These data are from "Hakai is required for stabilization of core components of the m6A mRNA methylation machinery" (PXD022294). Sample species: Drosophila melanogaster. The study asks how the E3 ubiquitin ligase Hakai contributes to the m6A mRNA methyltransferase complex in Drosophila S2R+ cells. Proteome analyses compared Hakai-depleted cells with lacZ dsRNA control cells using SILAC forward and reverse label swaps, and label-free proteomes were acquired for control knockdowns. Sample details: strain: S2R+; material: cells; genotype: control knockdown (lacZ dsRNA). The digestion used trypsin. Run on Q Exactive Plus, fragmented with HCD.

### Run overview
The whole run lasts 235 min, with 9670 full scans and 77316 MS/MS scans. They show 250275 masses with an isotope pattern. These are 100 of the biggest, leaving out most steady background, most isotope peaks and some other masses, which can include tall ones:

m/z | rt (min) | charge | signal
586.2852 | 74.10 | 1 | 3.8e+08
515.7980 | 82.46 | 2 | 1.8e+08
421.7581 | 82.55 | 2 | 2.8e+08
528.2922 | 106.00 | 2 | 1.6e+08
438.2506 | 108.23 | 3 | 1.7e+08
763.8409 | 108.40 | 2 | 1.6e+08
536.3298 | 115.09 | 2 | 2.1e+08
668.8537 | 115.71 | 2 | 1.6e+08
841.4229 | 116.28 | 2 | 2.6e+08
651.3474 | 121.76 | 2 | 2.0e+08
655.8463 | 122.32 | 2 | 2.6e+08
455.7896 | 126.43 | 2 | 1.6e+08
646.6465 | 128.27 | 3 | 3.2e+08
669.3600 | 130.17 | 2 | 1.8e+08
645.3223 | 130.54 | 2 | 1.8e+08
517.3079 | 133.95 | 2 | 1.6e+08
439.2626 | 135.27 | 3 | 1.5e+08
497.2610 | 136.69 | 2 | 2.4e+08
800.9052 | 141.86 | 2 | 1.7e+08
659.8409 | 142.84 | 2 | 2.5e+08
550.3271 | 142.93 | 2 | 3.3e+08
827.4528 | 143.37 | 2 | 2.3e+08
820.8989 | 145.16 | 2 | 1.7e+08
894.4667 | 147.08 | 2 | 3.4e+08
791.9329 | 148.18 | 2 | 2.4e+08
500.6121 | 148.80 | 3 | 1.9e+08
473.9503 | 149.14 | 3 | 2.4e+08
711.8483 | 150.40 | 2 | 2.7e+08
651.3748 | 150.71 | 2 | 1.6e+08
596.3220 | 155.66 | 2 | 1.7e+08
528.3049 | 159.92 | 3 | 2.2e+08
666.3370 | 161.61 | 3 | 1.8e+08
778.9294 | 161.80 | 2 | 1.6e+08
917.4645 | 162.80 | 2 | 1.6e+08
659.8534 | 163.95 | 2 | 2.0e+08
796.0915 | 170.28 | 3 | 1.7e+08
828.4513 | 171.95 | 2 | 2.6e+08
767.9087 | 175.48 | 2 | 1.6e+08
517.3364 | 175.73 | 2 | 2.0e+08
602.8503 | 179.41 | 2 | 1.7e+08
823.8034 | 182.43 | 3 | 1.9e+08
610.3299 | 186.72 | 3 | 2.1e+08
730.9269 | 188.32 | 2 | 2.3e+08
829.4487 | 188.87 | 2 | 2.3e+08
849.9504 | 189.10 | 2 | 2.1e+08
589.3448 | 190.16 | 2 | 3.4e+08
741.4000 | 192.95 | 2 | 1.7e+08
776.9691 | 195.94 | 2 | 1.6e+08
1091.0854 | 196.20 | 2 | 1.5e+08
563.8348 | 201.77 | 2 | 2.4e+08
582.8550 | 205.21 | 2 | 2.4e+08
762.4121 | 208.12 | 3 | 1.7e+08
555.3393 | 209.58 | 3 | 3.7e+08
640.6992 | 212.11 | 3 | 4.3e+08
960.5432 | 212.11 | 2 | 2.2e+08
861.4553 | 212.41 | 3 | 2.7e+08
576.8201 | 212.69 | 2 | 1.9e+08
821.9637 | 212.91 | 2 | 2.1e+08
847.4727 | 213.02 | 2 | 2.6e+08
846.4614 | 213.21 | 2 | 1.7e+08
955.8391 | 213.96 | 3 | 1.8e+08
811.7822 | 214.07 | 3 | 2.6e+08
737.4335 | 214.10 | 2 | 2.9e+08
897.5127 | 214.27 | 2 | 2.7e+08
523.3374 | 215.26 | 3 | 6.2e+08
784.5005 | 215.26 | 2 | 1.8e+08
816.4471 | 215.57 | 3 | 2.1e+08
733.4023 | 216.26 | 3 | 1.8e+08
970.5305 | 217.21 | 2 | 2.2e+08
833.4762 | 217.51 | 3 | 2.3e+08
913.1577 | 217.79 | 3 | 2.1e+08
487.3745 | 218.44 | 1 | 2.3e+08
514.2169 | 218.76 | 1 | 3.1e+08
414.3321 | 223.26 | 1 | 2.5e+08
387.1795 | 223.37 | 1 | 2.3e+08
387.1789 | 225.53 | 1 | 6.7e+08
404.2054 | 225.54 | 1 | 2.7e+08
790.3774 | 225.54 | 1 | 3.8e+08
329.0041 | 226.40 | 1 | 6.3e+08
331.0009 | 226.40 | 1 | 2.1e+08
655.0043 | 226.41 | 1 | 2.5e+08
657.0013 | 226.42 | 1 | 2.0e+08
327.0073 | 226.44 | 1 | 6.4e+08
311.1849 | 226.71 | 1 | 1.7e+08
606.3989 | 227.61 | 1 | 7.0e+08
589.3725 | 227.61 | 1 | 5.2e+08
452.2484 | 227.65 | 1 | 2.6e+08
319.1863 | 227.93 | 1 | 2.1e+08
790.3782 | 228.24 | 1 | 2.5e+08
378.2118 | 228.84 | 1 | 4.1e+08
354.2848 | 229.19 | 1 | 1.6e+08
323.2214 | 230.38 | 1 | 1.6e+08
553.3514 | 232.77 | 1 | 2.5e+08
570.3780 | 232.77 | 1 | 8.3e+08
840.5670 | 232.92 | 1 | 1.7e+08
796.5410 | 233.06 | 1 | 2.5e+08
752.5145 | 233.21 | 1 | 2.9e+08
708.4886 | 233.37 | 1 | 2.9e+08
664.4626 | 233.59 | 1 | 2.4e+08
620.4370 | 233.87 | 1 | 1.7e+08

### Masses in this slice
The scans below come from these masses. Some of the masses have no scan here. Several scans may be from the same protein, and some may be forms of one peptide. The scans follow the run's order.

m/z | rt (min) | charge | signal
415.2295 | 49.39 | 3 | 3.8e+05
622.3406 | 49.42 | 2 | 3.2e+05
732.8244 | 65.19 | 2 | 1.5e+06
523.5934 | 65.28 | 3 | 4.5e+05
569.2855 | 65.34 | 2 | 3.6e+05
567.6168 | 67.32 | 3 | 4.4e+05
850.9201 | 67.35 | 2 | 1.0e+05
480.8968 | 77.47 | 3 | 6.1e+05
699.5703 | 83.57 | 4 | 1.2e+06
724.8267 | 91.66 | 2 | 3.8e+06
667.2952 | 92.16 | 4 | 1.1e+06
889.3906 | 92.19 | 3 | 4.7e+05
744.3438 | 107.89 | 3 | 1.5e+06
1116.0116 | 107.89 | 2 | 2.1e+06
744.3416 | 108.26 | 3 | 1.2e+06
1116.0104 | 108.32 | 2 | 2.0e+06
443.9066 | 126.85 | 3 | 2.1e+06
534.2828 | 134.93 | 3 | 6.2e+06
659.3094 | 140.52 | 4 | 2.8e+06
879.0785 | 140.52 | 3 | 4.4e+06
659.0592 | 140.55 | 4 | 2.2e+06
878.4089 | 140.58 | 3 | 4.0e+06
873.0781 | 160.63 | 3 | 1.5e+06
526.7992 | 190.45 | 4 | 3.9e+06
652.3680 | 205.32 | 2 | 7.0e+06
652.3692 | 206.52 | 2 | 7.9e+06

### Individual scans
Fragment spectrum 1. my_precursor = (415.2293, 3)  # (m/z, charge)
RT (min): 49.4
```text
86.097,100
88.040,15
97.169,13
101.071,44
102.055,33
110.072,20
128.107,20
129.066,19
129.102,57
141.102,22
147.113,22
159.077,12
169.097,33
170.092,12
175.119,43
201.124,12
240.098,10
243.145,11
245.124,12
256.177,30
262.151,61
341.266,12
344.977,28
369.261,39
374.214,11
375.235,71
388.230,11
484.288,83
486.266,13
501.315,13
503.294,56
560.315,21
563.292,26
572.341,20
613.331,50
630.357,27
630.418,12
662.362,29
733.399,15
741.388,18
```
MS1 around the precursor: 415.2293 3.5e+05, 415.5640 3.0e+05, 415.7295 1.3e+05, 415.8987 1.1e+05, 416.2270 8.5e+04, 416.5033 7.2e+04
Rank 1: RVIDEQQISR (confident)
Assignments: 86.097 (imm L/I), 88.040 (imm D), 101.071 (imm Q), 102.055 (imm E), 175.119 (y1), 201.124 (int IS), 243.145 (y4-H2O^2), 245.124 (y2-NH3), 256.177 (b2), 262.151 (y2), 341.266 (a3), 369.261 (b3), 375.235 (y3), 484.288 (b4), 486.266 (y4-NH3), 503.294 (y4), 613.331 (b5), 741.388 (b6)

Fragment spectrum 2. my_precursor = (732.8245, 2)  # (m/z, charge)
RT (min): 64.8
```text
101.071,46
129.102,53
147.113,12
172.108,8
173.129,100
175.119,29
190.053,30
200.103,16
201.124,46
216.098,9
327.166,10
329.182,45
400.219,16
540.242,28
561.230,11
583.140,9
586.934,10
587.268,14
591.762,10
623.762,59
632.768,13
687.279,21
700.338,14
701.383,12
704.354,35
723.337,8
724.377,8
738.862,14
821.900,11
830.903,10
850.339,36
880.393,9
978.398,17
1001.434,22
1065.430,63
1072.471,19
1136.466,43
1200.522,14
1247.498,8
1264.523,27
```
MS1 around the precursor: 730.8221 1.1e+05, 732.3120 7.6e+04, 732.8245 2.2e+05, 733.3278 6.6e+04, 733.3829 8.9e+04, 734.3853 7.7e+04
Rank 1: TVQASQYM[Oxidation]SYDR (confident)
Assignments: 101.071 (imm Q), 172.108 (int QA-CO), 173.129 (a2), 175.119 (y1), 200.103 (int QA), 201.124 (b2), 216.098 (int SQ), 329.182 (b3), 400.219 (b4), 540.242 (y4), 623.762 (y10-H2O^2), 632.768 (y10^2), 687.279 (y5), 850.339 (y6), 978.398 (y7), 1001.434 (y8-CH4SO), 1065.430 (y8), 1072.471 (y9-CH4SO), 1136.466 (y9), 1200.522 (y10-CH4SO), 1247.498 (y10-NH3), 1264.523 (y10)

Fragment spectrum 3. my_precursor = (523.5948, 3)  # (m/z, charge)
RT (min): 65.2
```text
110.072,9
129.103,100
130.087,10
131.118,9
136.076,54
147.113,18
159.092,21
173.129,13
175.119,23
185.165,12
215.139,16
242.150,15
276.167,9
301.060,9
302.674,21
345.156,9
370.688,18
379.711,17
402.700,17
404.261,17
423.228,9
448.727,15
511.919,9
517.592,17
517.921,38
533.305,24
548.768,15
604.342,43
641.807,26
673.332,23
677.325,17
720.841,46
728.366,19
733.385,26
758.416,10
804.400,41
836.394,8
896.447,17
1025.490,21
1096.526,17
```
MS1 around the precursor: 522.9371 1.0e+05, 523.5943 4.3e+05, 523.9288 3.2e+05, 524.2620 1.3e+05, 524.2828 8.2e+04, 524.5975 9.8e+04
Rank 1: KSAWAEYEAEKTR (confident)
Assignments: 136.076 (imm Y), 159.092 (imm W), 175.119 (y1), 276.167 (y2), 302.674 (y5^2), 345.156 (int SAW), 404.261 (y3), 448.727 (y7^2), 517.592 (precursor-H2O^3), 517.921 (precursor-NH3^3), 533.305 (y4), 548.768 (y9^2), 604.342 (y5), 641.807 (y10^2), 673.332 (b6), 677.325 (y11^2), 720.841 (y12^2), 733.385 (y6), 836.394 (b7), 896.447 (y7), 1025.490 (y8), 1096.526 (y9)

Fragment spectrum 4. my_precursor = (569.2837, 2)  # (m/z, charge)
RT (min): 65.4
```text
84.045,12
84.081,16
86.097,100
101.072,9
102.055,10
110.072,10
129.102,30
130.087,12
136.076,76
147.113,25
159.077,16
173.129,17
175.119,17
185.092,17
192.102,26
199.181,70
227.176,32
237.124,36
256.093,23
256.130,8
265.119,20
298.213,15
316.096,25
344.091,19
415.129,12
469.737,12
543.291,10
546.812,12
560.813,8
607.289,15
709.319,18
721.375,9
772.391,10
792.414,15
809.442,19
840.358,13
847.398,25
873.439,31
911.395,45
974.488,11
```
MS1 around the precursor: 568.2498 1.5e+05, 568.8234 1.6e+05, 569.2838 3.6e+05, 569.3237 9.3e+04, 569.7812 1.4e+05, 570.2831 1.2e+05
Rank 1: LIAMGTM[Oxidation]EQK (fairly confident)
Assignments: 84.045 (imm E-H2O), 84.081 (imm K-NH3), 86.097 (imm L/I), 101.072 (imm Q), 102.055 (imm E), 129.102 (y1-H2O), 130.087 (y1-NH3), 147.113 (y1), 199.181 (a2), 227.176 (b2), 298.213 (b3), 709.319 (y6), 840.358 (y7), 847.398 (y8-CH4SO), 911.395 (y8)

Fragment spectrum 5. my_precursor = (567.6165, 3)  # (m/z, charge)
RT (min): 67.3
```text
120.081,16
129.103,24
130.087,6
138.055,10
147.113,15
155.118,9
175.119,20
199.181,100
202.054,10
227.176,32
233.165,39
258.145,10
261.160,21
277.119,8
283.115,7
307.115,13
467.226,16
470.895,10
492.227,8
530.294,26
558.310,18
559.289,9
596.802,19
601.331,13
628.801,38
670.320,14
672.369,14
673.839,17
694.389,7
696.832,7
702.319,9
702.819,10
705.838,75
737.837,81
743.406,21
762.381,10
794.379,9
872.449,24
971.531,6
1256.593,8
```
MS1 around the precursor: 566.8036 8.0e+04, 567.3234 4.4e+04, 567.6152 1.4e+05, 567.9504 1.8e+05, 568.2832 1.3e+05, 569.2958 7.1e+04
Rank 1: LIAM[Oxidation]GTM[Oxidation]EQKVYER (confident)
Assignments: 175.119 (y1), 199.181 (a2), 227.176 (b2), 467.226 (y3), 492.227 (y12^3), 596.802 (y10-CH4SO^2), 628.801 (y10^2), 670.320 (y11-CH4SO^2), 694.389 (y5), 702.319 (y11^2), 702.819 (y11^2 iso1), 705.838 (y12-CH4SO^2), 737.837 (y12^2), 762.381 (y13-CH4SO^2), 794.379 (y13^2), 1256.593 (y10)

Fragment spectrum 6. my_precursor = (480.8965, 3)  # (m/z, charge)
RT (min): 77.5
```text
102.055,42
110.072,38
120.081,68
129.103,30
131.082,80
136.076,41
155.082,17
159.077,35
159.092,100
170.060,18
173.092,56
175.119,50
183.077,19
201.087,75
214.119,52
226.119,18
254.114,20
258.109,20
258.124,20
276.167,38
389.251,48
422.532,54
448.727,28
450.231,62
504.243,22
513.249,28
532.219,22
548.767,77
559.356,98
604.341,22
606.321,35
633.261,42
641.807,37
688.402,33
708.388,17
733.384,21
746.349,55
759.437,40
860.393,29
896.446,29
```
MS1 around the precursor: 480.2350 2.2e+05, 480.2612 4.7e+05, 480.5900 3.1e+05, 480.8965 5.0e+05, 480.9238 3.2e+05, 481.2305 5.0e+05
Compared with scan 3, this peptide measures about 128.09 Da lighter. Recurring here: that scan's y1, y2, y5, y6, y7, y7^2, y9^2 and y10^2.
Rank 1: SAWAEYEAEKTR (confident)
Assignments: 102.055 (imm E), 131.082 (a2), 136.076 (imm Y), 159.077 (b2), 159.092 (imm W), 175.119 (y1), 276.167 (y2), 448.727 (y7^2), 504.243 (y8-H2O^2), 513.249 (y8^2), 548.767 (y9^2), 604.341 (y5), 641.807 (y10^2), 733.384 (y6), 896.446 (y7)
Probable co-eluting peptide: EAAEGLLTR (2+, m/z 480.26): 201.087 (b2), 389.251 (y3), 559.356 (y5), 688.402 (y6), 759.437 (y7)

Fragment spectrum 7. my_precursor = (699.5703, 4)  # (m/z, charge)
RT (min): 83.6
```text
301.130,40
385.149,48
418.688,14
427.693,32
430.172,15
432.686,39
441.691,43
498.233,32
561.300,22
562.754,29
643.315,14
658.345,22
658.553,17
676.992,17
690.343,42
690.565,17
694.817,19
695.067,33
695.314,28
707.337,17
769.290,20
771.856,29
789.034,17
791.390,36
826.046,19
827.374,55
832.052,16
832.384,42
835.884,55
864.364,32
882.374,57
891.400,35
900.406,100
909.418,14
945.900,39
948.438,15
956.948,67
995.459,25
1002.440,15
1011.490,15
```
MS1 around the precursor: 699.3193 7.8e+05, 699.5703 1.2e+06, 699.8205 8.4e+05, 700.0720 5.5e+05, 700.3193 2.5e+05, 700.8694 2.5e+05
Rank 1: YHEHDSLLEQEEHENLTEEERK as its M+1 isotope (confident)
Assignments: 301.130 (b2), 385.149 (b6^2), 430.172 (b3), 432.686 (b7-H2O^2), 441.691 (b7^2), 498.233 (b8^2), 561.300 (y4), 562.754 (b9^2), 658.553 (y21^4), 690.343 (y5), 694.817 (precursor-H2O^4), 695.067 (precursor-NH3^4), 695.314 (precursor-NH3^4 iso1), 707.337 (y11^2), 769.290 (b6), 771.856 (y12^2), 789.034 (y19^3), 791.390 (y6), 827.374 (y13-NH3^2), 832.052 (y20^3), 832.384 (y20^3 iso1), 835.884 (y13^2), 864.364 (b7-H2O), 882.374 (b7), 891.400 (y14-H2O^2), 900.406 (y14^2), 945.900 (b15^2), 948.438 (y15-NH3^2), 956.948 (y15^2), 995.459 (b8), 1002.440 (b16^2)

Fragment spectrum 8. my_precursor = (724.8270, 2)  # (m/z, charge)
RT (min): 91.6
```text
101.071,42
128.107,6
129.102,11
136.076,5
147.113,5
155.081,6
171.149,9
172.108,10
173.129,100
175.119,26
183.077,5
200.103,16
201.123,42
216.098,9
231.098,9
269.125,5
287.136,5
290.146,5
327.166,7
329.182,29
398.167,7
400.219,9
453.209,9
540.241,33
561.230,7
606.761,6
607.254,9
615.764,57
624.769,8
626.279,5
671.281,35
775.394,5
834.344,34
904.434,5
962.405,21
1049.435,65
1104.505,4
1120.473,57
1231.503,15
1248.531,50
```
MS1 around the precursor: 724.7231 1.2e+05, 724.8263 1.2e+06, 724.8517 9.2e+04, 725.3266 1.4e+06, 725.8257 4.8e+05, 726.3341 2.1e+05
Relative to scan 2, the neutral mass is about 15.99 Da lighter. Recurring here: scan 2's b2, b3, b4, y1 and y4. Moved by the same mass: scan 2's y5 to 671.281, y6 to 834.344, y7 to 962.405, y8 to 1049.435, y9 to 1120.473.
Rank 1: TVQASQYMSYDR (confident)
Assignments: 101.071 (imm Q), 136.076 (imm Y), 172.108 (int QA-CO), 173.129 (a2), 175.119 (y1), 200.103 (int QA), 201.123 (b2), 216.098 (int SQ), 269.125 (int QAS-H2O), 287.136 (int QAS), 290.146 (y2), 329.182 (b3), 400.219 (b4), 453.209 (y3), 540.241 (y4), 615.764 (y10-H2O^2), 624.769 (y10^2), 671.281 (y5), 834.344 (y6), 962.405 (y7), 1049.435 (y8), 1120.473 (y9), 1231.503 (y10-NH3), 1248.531 (y10)

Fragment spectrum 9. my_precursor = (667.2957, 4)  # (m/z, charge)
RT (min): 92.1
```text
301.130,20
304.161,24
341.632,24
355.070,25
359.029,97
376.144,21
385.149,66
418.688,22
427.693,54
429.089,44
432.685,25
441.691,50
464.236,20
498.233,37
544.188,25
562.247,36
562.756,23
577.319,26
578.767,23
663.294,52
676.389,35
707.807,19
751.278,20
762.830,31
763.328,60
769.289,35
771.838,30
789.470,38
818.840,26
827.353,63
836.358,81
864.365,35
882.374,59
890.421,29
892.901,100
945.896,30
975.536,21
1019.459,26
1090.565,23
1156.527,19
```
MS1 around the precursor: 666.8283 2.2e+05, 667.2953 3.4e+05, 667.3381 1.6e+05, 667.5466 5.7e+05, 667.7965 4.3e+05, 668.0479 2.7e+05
Rank 1: YHEHDSLLEQEEHENLTEEER (confident)
Assignments: 301.130 (b2), 304.161 (y2), 341.632 (b5^2), 376.144 (b6-H2O^2), 385.149 (b6^2), 432.685 (b7-H2O^2), 441.691 (b7^2), 498.233 (b8^2), 562.247 (y4), 562.756 (b9^2), 578.767 (y9^2), 663.294 (y5), 707.807 (y11^2), 751.278 (b6-H2O), 762.830 (y12-H2O^2), 763.328 (y12-NH3^2), 769.289 (b6), 771.838 (y12^2), 827.353 (y13-H2O^2), 836.358 (y13^2), 864.365 (b7-H2O), 882.374 (b7), 890.421 (y7), 892.901 (y14^2), 945.896 (b15^2), 1019.459 (y8), 1156.527 (y9)

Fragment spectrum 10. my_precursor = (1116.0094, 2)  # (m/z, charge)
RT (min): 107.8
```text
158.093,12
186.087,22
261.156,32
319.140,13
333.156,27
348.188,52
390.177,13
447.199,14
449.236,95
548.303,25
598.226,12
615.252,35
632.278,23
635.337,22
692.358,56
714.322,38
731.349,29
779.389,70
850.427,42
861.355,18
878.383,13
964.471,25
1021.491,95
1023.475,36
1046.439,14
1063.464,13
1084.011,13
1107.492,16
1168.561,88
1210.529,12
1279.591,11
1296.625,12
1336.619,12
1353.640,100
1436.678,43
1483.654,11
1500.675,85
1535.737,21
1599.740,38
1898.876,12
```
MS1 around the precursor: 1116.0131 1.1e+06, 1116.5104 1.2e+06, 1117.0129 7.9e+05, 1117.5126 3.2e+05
Rank 1: NAFGNQVM[Oxidation]GQFGNASGSVTSNK (confident)
Assignments: 158.093 (a2), 186.087 (b2), 261.156 (y2), 319.140 (int FGN), 333.156 (b3), 348.188 (y3), 390.177 (b4), 447.199 (int FGNQ), 449.236 (y4), 548.303 (y5), 615.252 (b6-NH3), 632.278 (b6), 635.337 (y6), 692.358 (y7), 714.322 (b7-NH3), 731.349 (b7), 779.389 (y8), 850.427 (y9), 861.355 (b8-NH3), 878.383 (b8), 964.471 (y10), 1021.491 (y11), 1023.475 (y20^2), 1046.439 (b10-NH3), 1063.464 (b10), 1084.011 (precursor-CH4SO^2), 1107.492 (precursor-NH3^2), 1168.561 (y12), 1210.529 (b11), 1279.591 (y13-NH3), 1296.625 (y13), 1336.619 (y14-NH3), 1353.640 (y14), 1436.678 (y15-CH4SO), 1483.654 (y15-NH3), 1500.675 (y15), 1535.737 (y16-CH4SO), 1599.740 (y16), 1898.876 (y19)

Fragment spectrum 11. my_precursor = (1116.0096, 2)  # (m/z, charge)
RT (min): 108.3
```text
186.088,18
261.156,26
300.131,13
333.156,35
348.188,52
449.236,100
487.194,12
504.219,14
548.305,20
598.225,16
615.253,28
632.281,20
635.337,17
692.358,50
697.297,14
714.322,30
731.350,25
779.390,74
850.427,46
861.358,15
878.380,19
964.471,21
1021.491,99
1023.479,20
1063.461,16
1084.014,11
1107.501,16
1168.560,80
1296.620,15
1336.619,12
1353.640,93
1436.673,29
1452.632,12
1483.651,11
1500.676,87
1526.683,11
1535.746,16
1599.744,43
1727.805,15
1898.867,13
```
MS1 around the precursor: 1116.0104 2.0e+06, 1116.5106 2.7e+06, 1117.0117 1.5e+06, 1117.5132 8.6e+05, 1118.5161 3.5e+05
The same precursor as scan 10 and at about the same time. Shared peaks include scan 10's y11, y12, y13, y14, y15, y16, y19 and y20^2.
Rank 1: NAFGNQVM[Oxidation]GQFGNASGSVTSNK (confident)
Assignments: 186.088 (b2), 261.156 (y2), 300.131 (int GNQ), 333.156 (b3), 348.188 (y3), 449.236 (y4), 487.194 (b5-NH3), 504.219 (b5), 548.305 (y5), 615.253 (b6-NH3), 632.281 (b6), 635.337 (y6), 692.358 (y7), 714.322 (b7-NH3), 731.350 (b7), 779.390 (y8), 850.427 (y9), 861.358 (b8-NH3), 878.380 (b8), 964.471 (y10), 1021.491 (y11), 1023.479 (y20^2), 1063.461 (b10), 1084.014 (precursor-CH4SO^2), 1107.501 (precursor-NH3^2), 1168.560 (y12), 1296.620 (y13), 1336.619 (y14-NH3), 1353.640 (y14), 1436.673 (y15-CH4SO), 1452.632 (b14), 1483.651 (y15-NH3), 1500.676 (y15), 1535.746 (y16-CH4SO), 1599.744 (y16), 1727.805 (y17), 1898.867 (y19)

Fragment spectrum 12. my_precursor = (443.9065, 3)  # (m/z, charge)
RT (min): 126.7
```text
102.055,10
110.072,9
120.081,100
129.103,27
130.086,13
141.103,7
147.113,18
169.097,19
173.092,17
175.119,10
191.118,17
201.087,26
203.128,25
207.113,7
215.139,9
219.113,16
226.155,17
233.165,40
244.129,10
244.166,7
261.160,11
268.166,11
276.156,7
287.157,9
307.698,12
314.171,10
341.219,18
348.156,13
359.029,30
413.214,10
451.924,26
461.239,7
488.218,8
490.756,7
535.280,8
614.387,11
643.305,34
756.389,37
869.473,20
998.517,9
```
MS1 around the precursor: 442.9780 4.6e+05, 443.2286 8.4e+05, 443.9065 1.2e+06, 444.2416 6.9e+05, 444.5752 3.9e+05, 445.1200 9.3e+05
Rank 1: LFAEILTEHEK (confident)
Assignments: 102.055 (imm E), 110.072 (imm H), 120.081 (imm F), 129.103 (y1-H2O), 130.086 (y1-NH3), 147.113 (y1), 173.092 (int AE-CO), 191.118 (int FA-CO), 201.087 (int AE), 207.113 (y3^2), 215.139 (int LT), 219.113 (int FA), 233.165 (a2), 261.160 (b2), 276.156 (y2), 314.171 (int AEI), 348.156 (int FAE), 413.214 (y3), 461.239 (b4), 490.756 (y8-H2O^2), 535.280 (y9^2), 643.305 (y5), 756.389 (y6), 869.473 (y7), 998.517 (y8)

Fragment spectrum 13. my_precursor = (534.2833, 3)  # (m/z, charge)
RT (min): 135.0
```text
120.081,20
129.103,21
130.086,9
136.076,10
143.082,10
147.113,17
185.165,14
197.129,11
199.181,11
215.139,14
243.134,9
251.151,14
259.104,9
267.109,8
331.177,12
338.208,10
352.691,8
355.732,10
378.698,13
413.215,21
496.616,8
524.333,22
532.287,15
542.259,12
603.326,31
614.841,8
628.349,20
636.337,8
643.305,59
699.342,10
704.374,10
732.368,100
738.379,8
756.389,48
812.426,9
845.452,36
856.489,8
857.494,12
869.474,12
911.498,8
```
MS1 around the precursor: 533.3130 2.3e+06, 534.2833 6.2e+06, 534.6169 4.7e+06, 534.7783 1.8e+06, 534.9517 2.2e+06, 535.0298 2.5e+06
Against scan 12, this peptide measures about 271.13 Da heavier. Shared peaks include scan 12's y1, y3, y5, y6 and y7. Moved by the same mass: that scan's b2 to 532.287 (b4 here), b4 to 732.368 (b6 here).
Rank 1: DRLFAEILTEHEK (confident)
Assignments: 120.081 (imm F), 129.103 (y1-H2O), 130.086 (y1-NH3), 147.113 (y1), 197.129 (int LT-H2O), 215.139 (int LT), 243.134 (int EI), 267.109 (int EH), 378.698 (y6^2), 413.215 (y3), 532.287 (b4), 542.259 (y4), 603.326 (b5), 643.305 (y5), 704.374 (a6), 732.368 (b6), 738.379 (y6-H2O), 756.389 (y6), 845.452 (b7), 869.474 (y7)

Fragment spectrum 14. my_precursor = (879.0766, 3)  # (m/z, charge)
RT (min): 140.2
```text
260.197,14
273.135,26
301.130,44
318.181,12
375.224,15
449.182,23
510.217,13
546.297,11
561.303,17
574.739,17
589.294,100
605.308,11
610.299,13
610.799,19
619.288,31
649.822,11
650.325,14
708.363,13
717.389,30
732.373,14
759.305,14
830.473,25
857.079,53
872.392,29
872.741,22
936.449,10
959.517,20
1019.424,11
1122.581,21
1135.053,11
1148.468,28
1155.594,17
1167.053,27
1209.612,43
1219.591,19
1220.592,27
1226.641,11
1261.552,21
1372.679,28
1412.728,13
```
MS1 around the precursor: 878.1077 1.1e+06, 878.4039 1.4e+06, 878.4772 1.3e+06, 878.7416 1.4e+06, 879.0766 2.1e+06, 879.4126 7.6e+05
Rank 1: HYNQTDLM[Oxidation]ELYSYELKPSTER as its M+2 isotope (confident)
Assignments: 273.135 (a2), 301.130 (b2), 510.217 (b8^2), 574.739 (b9^2), 589.294 (y5), 605.308 (y10^2), 717.389 (y6), 759.305 (b6), 830.473 (y7), 857.079 (precursor-CH4SO^3), 872.392 (b7), 872.741 (precursor-NH3^3), 959.517 (y8), 1019.424 (b8), 1122.581 (y9), 1135.053 (y19-CH4SO^2), 1148.468 (b9), 1167.053 (y19^2), 1209.612 (y10), 1261.552 (b10), 1372.679 (y11)

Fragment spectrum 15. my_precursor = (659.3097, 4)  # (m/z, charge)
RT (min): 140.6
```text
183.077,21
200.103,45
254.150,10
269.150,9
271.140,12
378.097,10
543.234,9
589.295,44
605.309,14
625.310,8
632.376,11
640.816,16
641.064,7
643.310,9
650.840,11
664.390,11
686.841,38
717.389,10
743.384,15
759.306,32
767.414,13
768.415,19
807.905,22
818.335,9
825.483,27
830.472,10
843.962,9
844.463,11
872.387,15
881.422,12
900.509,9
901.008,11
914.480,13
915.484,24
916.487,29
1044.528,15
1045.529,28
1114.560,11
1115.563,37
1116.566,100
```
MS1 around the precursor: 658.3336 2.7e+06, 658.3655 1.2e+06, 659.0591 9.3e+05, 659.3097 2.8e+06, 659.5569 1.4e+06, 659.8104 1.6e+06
Rank 1: HYNQTDLM[Oxidation]ELYSYELKPSTER as its M+1 isotope (confident)
Assignments: 543.234 (b4), 589.295 (y5), 605.309 (y10^2), 686.841 (y11^2), 717.389 (y6), 743.384 (y12^2), 759.306 (b6), 807.905 (y13^2), 830.472 (y7), 872.387 (b7), 881.422 (y14^2)

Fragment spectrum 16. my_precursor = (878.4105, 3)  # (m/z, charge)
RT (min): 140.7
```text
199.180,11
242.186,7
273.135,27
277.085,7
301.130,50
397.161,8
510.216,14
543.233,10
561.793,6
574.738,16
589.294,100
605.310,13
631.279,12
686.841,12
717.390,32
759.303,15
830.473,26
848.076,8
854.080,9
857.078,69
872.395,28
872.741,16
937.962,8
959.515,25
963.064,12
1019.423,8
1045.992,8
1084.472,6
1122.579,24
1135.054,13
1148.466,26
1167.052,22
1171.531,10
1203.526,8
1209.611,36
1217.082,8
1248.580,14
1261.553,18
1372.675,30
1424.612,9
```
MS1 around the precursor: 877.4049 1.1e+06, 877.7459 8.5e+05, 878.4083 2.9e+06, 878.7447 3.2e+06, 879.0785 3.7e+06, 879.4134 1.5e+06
Rank 1: HYNQTDLM[Oxidation]ELYSYELKPSTER (confident)
Assignments: 242.186 (int LK), 273.135 (a2), 277.085 (int M[Oxidation]E), 301.130 (b2), 397.161 (b3-H2O), 510.216 (b8^2), 543.233 (b4), 561.793 (y9^2), 574.738 (b9^2), 589.294 (y5), 605.310 (y10^2), 631.279 (b10^2), 686.841 (y11^2), 717.390 (y6), 759.303 (b6), 830.473 (y7), 857.078 (precursor-CH4SO^3), 872.395 (b7), 872.741 (precursor-NH3^3), 937.962 (y15^2), 959.515 (y8), 1019.423 (b8), 1045.992 (y17^2), 1084.472 (b9-CH4SO), 1122.579 (y9), 1135.054 (y19-CH4SO^2), 1148.466 (b9), 1167.052 (y19^2), 1209.611 (y10), 1248.580 (y20^2), 1261.553 (b10), 1372.675 (y11), 1424.612 (b11)

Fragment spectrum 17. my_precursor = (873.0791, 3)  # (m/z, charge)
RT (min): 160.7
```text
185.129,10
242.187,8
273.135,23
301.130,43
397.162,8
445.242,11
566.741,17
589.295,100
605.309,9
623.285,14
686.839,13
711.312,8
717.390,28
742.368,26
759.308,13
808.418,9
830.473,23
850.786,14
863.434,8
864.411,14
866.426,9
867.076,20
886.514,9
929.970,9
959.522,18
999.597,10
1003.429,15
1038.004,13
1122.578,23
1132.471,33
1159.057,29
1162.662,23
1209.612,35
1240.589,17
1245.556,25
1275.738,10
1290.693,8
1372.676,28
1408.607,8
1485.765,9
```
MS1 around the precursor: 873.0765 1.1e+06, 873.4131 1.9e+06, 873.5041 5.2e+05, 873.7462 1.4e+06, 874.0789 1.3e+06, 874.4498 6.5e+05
Compared with scan 16, the neutral mass is about 15.99 Da lighter. Recurring here: scan 16's y6, y7, y8, y9, y10, y10^2, y11 and y11^2. Moved by the same mass, divided by the ion's charge: that scan's b8 to 1003.429, b9 to 1132.471, b9^2 to 566.741, b10 to 1245.556, b10^2 to 623.285.
Rank 1: HYNQTDLMELYSYELKPSTER (confident)
Assignments: 242.187 (int LK), 273.135 (a2), 301.130 (b2), 397.162 (b3-H2O), 566.741 (b9^2), 589.295 (y5), 605.309 (y10^2), 623.285 (b10^2), 686.839 (y11^2), 717.390 (y6), 759.308 (b6), 830.473 (y7), 867.076 (precursor-H2O^3), 929.970 (y15^2), 959.522 (y8), 1003.429 (b8), 1038.004 (y17^2), 1122.578 (y9), 1132.471 (b9), 1159.057 (y19^2), 1209.612 (y10), 1240.589 (y20^2), 1245.556 (b10), 1372.676 (y11), 1485.765 (y12)

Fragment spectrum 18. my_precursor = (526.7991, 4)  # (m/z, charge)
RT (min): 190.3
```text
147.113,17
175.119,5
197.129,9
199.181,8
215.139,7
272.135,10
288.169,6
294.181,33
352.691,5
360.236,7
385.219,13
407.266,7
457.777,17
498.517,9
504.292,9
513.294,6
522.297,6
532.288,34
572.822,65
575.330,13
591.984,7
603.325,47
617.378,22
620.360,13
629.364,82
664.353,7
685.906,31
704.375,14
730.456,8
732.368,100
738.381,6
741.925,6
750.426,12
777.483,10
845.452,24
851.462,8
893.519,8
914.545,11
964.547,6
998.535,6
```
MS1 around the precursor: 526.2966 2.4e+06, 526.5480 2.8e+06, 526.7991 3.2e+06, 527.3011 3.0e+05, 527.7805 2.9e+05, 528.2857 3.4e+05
Rank 1: DRLFAEILTEHEKLIFK as its M+2 isotope (confident)
Assignments: 147.113 (y1), 197.129 (int LT-H2O), 215.139 (int LT), 272.135 (b2), 294.181 (y2), 385.219 (b3), 407.266 (y3), 457.777 (y7^2), 504.292 (a4), 513.294 (y8-H2O^2), 522.297 (y8^2), 532.288 (b4), 572.822 (y9^2), 575.330 (a5), 603.325 (b5), 620.360 (y10-H2O^2), 629.364 (y10^2), 685.906 (y11^2), 704.375 (a6), 732.368 (b6), 750.426 (y12^2), 777.483 (y6), 845.452 (b7), 914.545 (y7)

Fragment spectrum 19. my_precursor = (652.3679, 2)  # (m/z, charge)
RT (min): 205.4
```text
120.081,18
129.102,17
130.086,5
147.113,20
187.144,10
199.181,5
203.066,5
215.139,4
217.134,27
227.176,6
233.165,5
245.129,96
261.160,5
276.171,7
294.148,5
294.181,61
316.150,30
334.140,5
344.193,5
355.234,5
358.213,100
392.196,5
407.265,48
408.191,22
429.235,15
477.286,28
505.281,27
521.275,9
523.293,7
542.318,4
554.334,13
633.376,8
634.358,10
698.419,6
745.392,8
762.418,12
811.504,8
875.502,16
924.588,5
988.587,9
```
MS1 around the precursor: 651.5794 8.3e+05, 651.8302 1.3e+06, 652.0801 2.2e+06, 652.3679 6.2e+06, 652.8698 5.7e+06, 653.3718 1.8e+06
Rank 1: SDILLQLLNM[Oxidation]K (confident)
Assignments: 129.102 (y1-H2O), 130.086 (y1-NH3), 147.113 (y1), 203.066 (b2), 294.148 (y2), 316.150 (b3), 344.193 (y3-CH4SO), 355.234 (int LLQ), 408.191 (y3), 429.235 (b4), 521.275 (y4), 542.318 (b5), 634.358 (y5), 698.419 (y6-CH4SO), 745.392 (y6-NH3), 762.418 (y6), 811.504 (y7-CH4SO), 875.502 (y7), 924.588 (y8-CH4SO), 988.587 (y8)

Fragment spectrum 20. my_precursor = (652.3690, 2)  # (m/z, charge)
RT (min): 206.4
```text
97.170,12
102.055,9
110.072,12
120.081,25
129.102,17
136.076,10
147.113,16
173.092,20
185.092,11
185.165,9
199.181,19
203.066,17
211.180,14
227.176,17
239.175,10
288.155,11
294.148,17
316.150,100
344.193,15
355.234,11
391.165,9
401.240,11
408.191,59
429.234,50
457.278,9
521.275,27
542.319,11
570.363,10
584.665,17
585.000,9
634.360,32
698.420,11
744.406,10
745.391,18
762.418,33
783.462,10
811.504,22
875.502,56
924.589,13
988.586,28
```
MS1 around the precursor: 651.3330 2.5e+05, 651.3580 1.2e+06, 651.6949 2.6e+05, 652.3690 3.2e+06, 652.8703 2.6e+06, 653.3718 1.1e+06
Same precursor as scan 19. Shared peaks include that scan's y1, y2, y3, y4, y5, y6, y7 and y8.
Rank 1: SDILLQLLNM[Oxidation]K (confident)
Assignments: 129.102 (y1-H2O), 147.113 (y1), 199.181 (int IL-CO), 203.066 (b2), 227.176 (int IL), 288.155 (a3), 294.148 (y2), 316.150 (b3), 344.193 (y3-CH4SO), 355.234 (int LLQ), 391.165 (y3-NH3), 401.240 (a4), 408.191 (y3), 429.234 (b4), 457.278 (y4-CH4SO), 521.275 (y4), 542.319 (b5), 570.363 (y5-CH4SO), 634.360 (y5), 698.420 (y6-CH4SO), 745.391 (y6-NH3), 762.418 (y6), 783.462 (b7), 811.504 (y7-CH4SO), 875.502 (y7), 924.589 (y8-CH4SO), 988.586 (y8)

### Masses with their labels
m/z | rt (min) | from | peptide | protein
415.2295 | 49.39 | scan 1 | RVIDEQQISR | XNP
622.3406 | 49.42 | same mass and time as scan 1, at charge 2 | RVIDEQQISR | XNP
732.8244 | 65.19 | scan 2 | TVQASQYM[Oxidation]SYDR | XNP
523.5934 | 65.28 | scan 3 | KSAWAEYEAEKTR | XNP
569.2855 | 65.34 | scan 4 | LIAMGTM[Oxidation]EQK | XNP
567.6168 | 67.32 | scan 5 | LIAM[Oxidation]GTM[Oxidation]EQKVYER | XNP
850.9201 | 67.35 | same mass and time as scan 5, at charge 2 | LIAM[Oxidation]GTM[Oxidation]EQKVYER | XNP
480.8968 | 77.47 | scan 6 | SAWAEYEAEKTR | XNP
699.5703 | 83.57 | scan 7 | YHEHDSLLEQEEHENLTEEERK as its M+1 isotope | XNP
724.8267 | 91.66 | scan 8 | TVQASQYMSYDR | XNP
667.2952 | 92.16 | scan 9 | YHEHDSLLEQEEHENLTEEER | XNP
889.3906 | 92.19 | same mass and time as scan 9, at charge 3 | YHEHDSLLEQEEHENLTEEER | XNP
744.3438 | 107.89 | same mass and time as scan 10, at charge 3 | NAFGNQVM[Oxidation]GQFGNASGSVTSNK | XNP
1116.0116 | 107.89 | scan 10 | NAFGNQVM[Oxidation]GQFGNASGSVTSNK | XNP
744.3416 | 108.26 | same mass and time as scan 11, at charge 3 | NAFGNQVM[Oxidation]GQFGNASGSVTSNK | XNP
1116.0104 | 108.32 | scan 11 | NAFGNQVM[Oxidation]GQFGNASGSVTSNK | XNP
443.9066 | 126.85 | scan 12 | LFAEILTEHEK | XNP
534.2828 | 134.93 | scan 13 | DRLFAEILTEHEK | XNP
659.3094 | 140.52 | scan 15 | HYNQTDLM[Oxidation]ELYSYELKPSTER as its M+1 isotope | XNP
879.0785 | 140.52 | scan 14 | HYNQTDLM[Oxidation]ELYSYELKPSTER as its M+2 isotope | XNP
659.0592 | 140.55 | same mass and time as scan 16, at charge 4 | HYNQTDLM[Oxidation]ELYSYELKPSTER | XNP
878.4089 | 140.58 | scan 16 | HYNQTDLM[Oxidation]ELYSYELKPSTER | XNP
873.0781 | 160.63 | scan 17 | HYNQTDLMELYSYELKPSTER | XNP
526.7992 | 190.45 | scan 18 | DRLFAEILTEHEKLIFK as its M+2 isotope | XNP
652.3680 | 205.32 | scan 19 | SDILLQLLNM[Oxidation]K | XNP
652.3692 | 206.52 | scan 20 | SDILLQLLNM[Oxidation]K | XNP

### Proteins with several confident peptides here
- Scans 1, 2, 3, 4, 5, 6, 7, 8, 9, 10, 11, 12, 13, 14, 15, 16, 17, 18, 19 and 20: 14 peptides of Transcriptional regulator ATRX homolog (XNP, Q9GQN5). These scans cover residues 1045-1058, 1068-1098, 1106-1190 and 1196-1206 of its 1311 residues.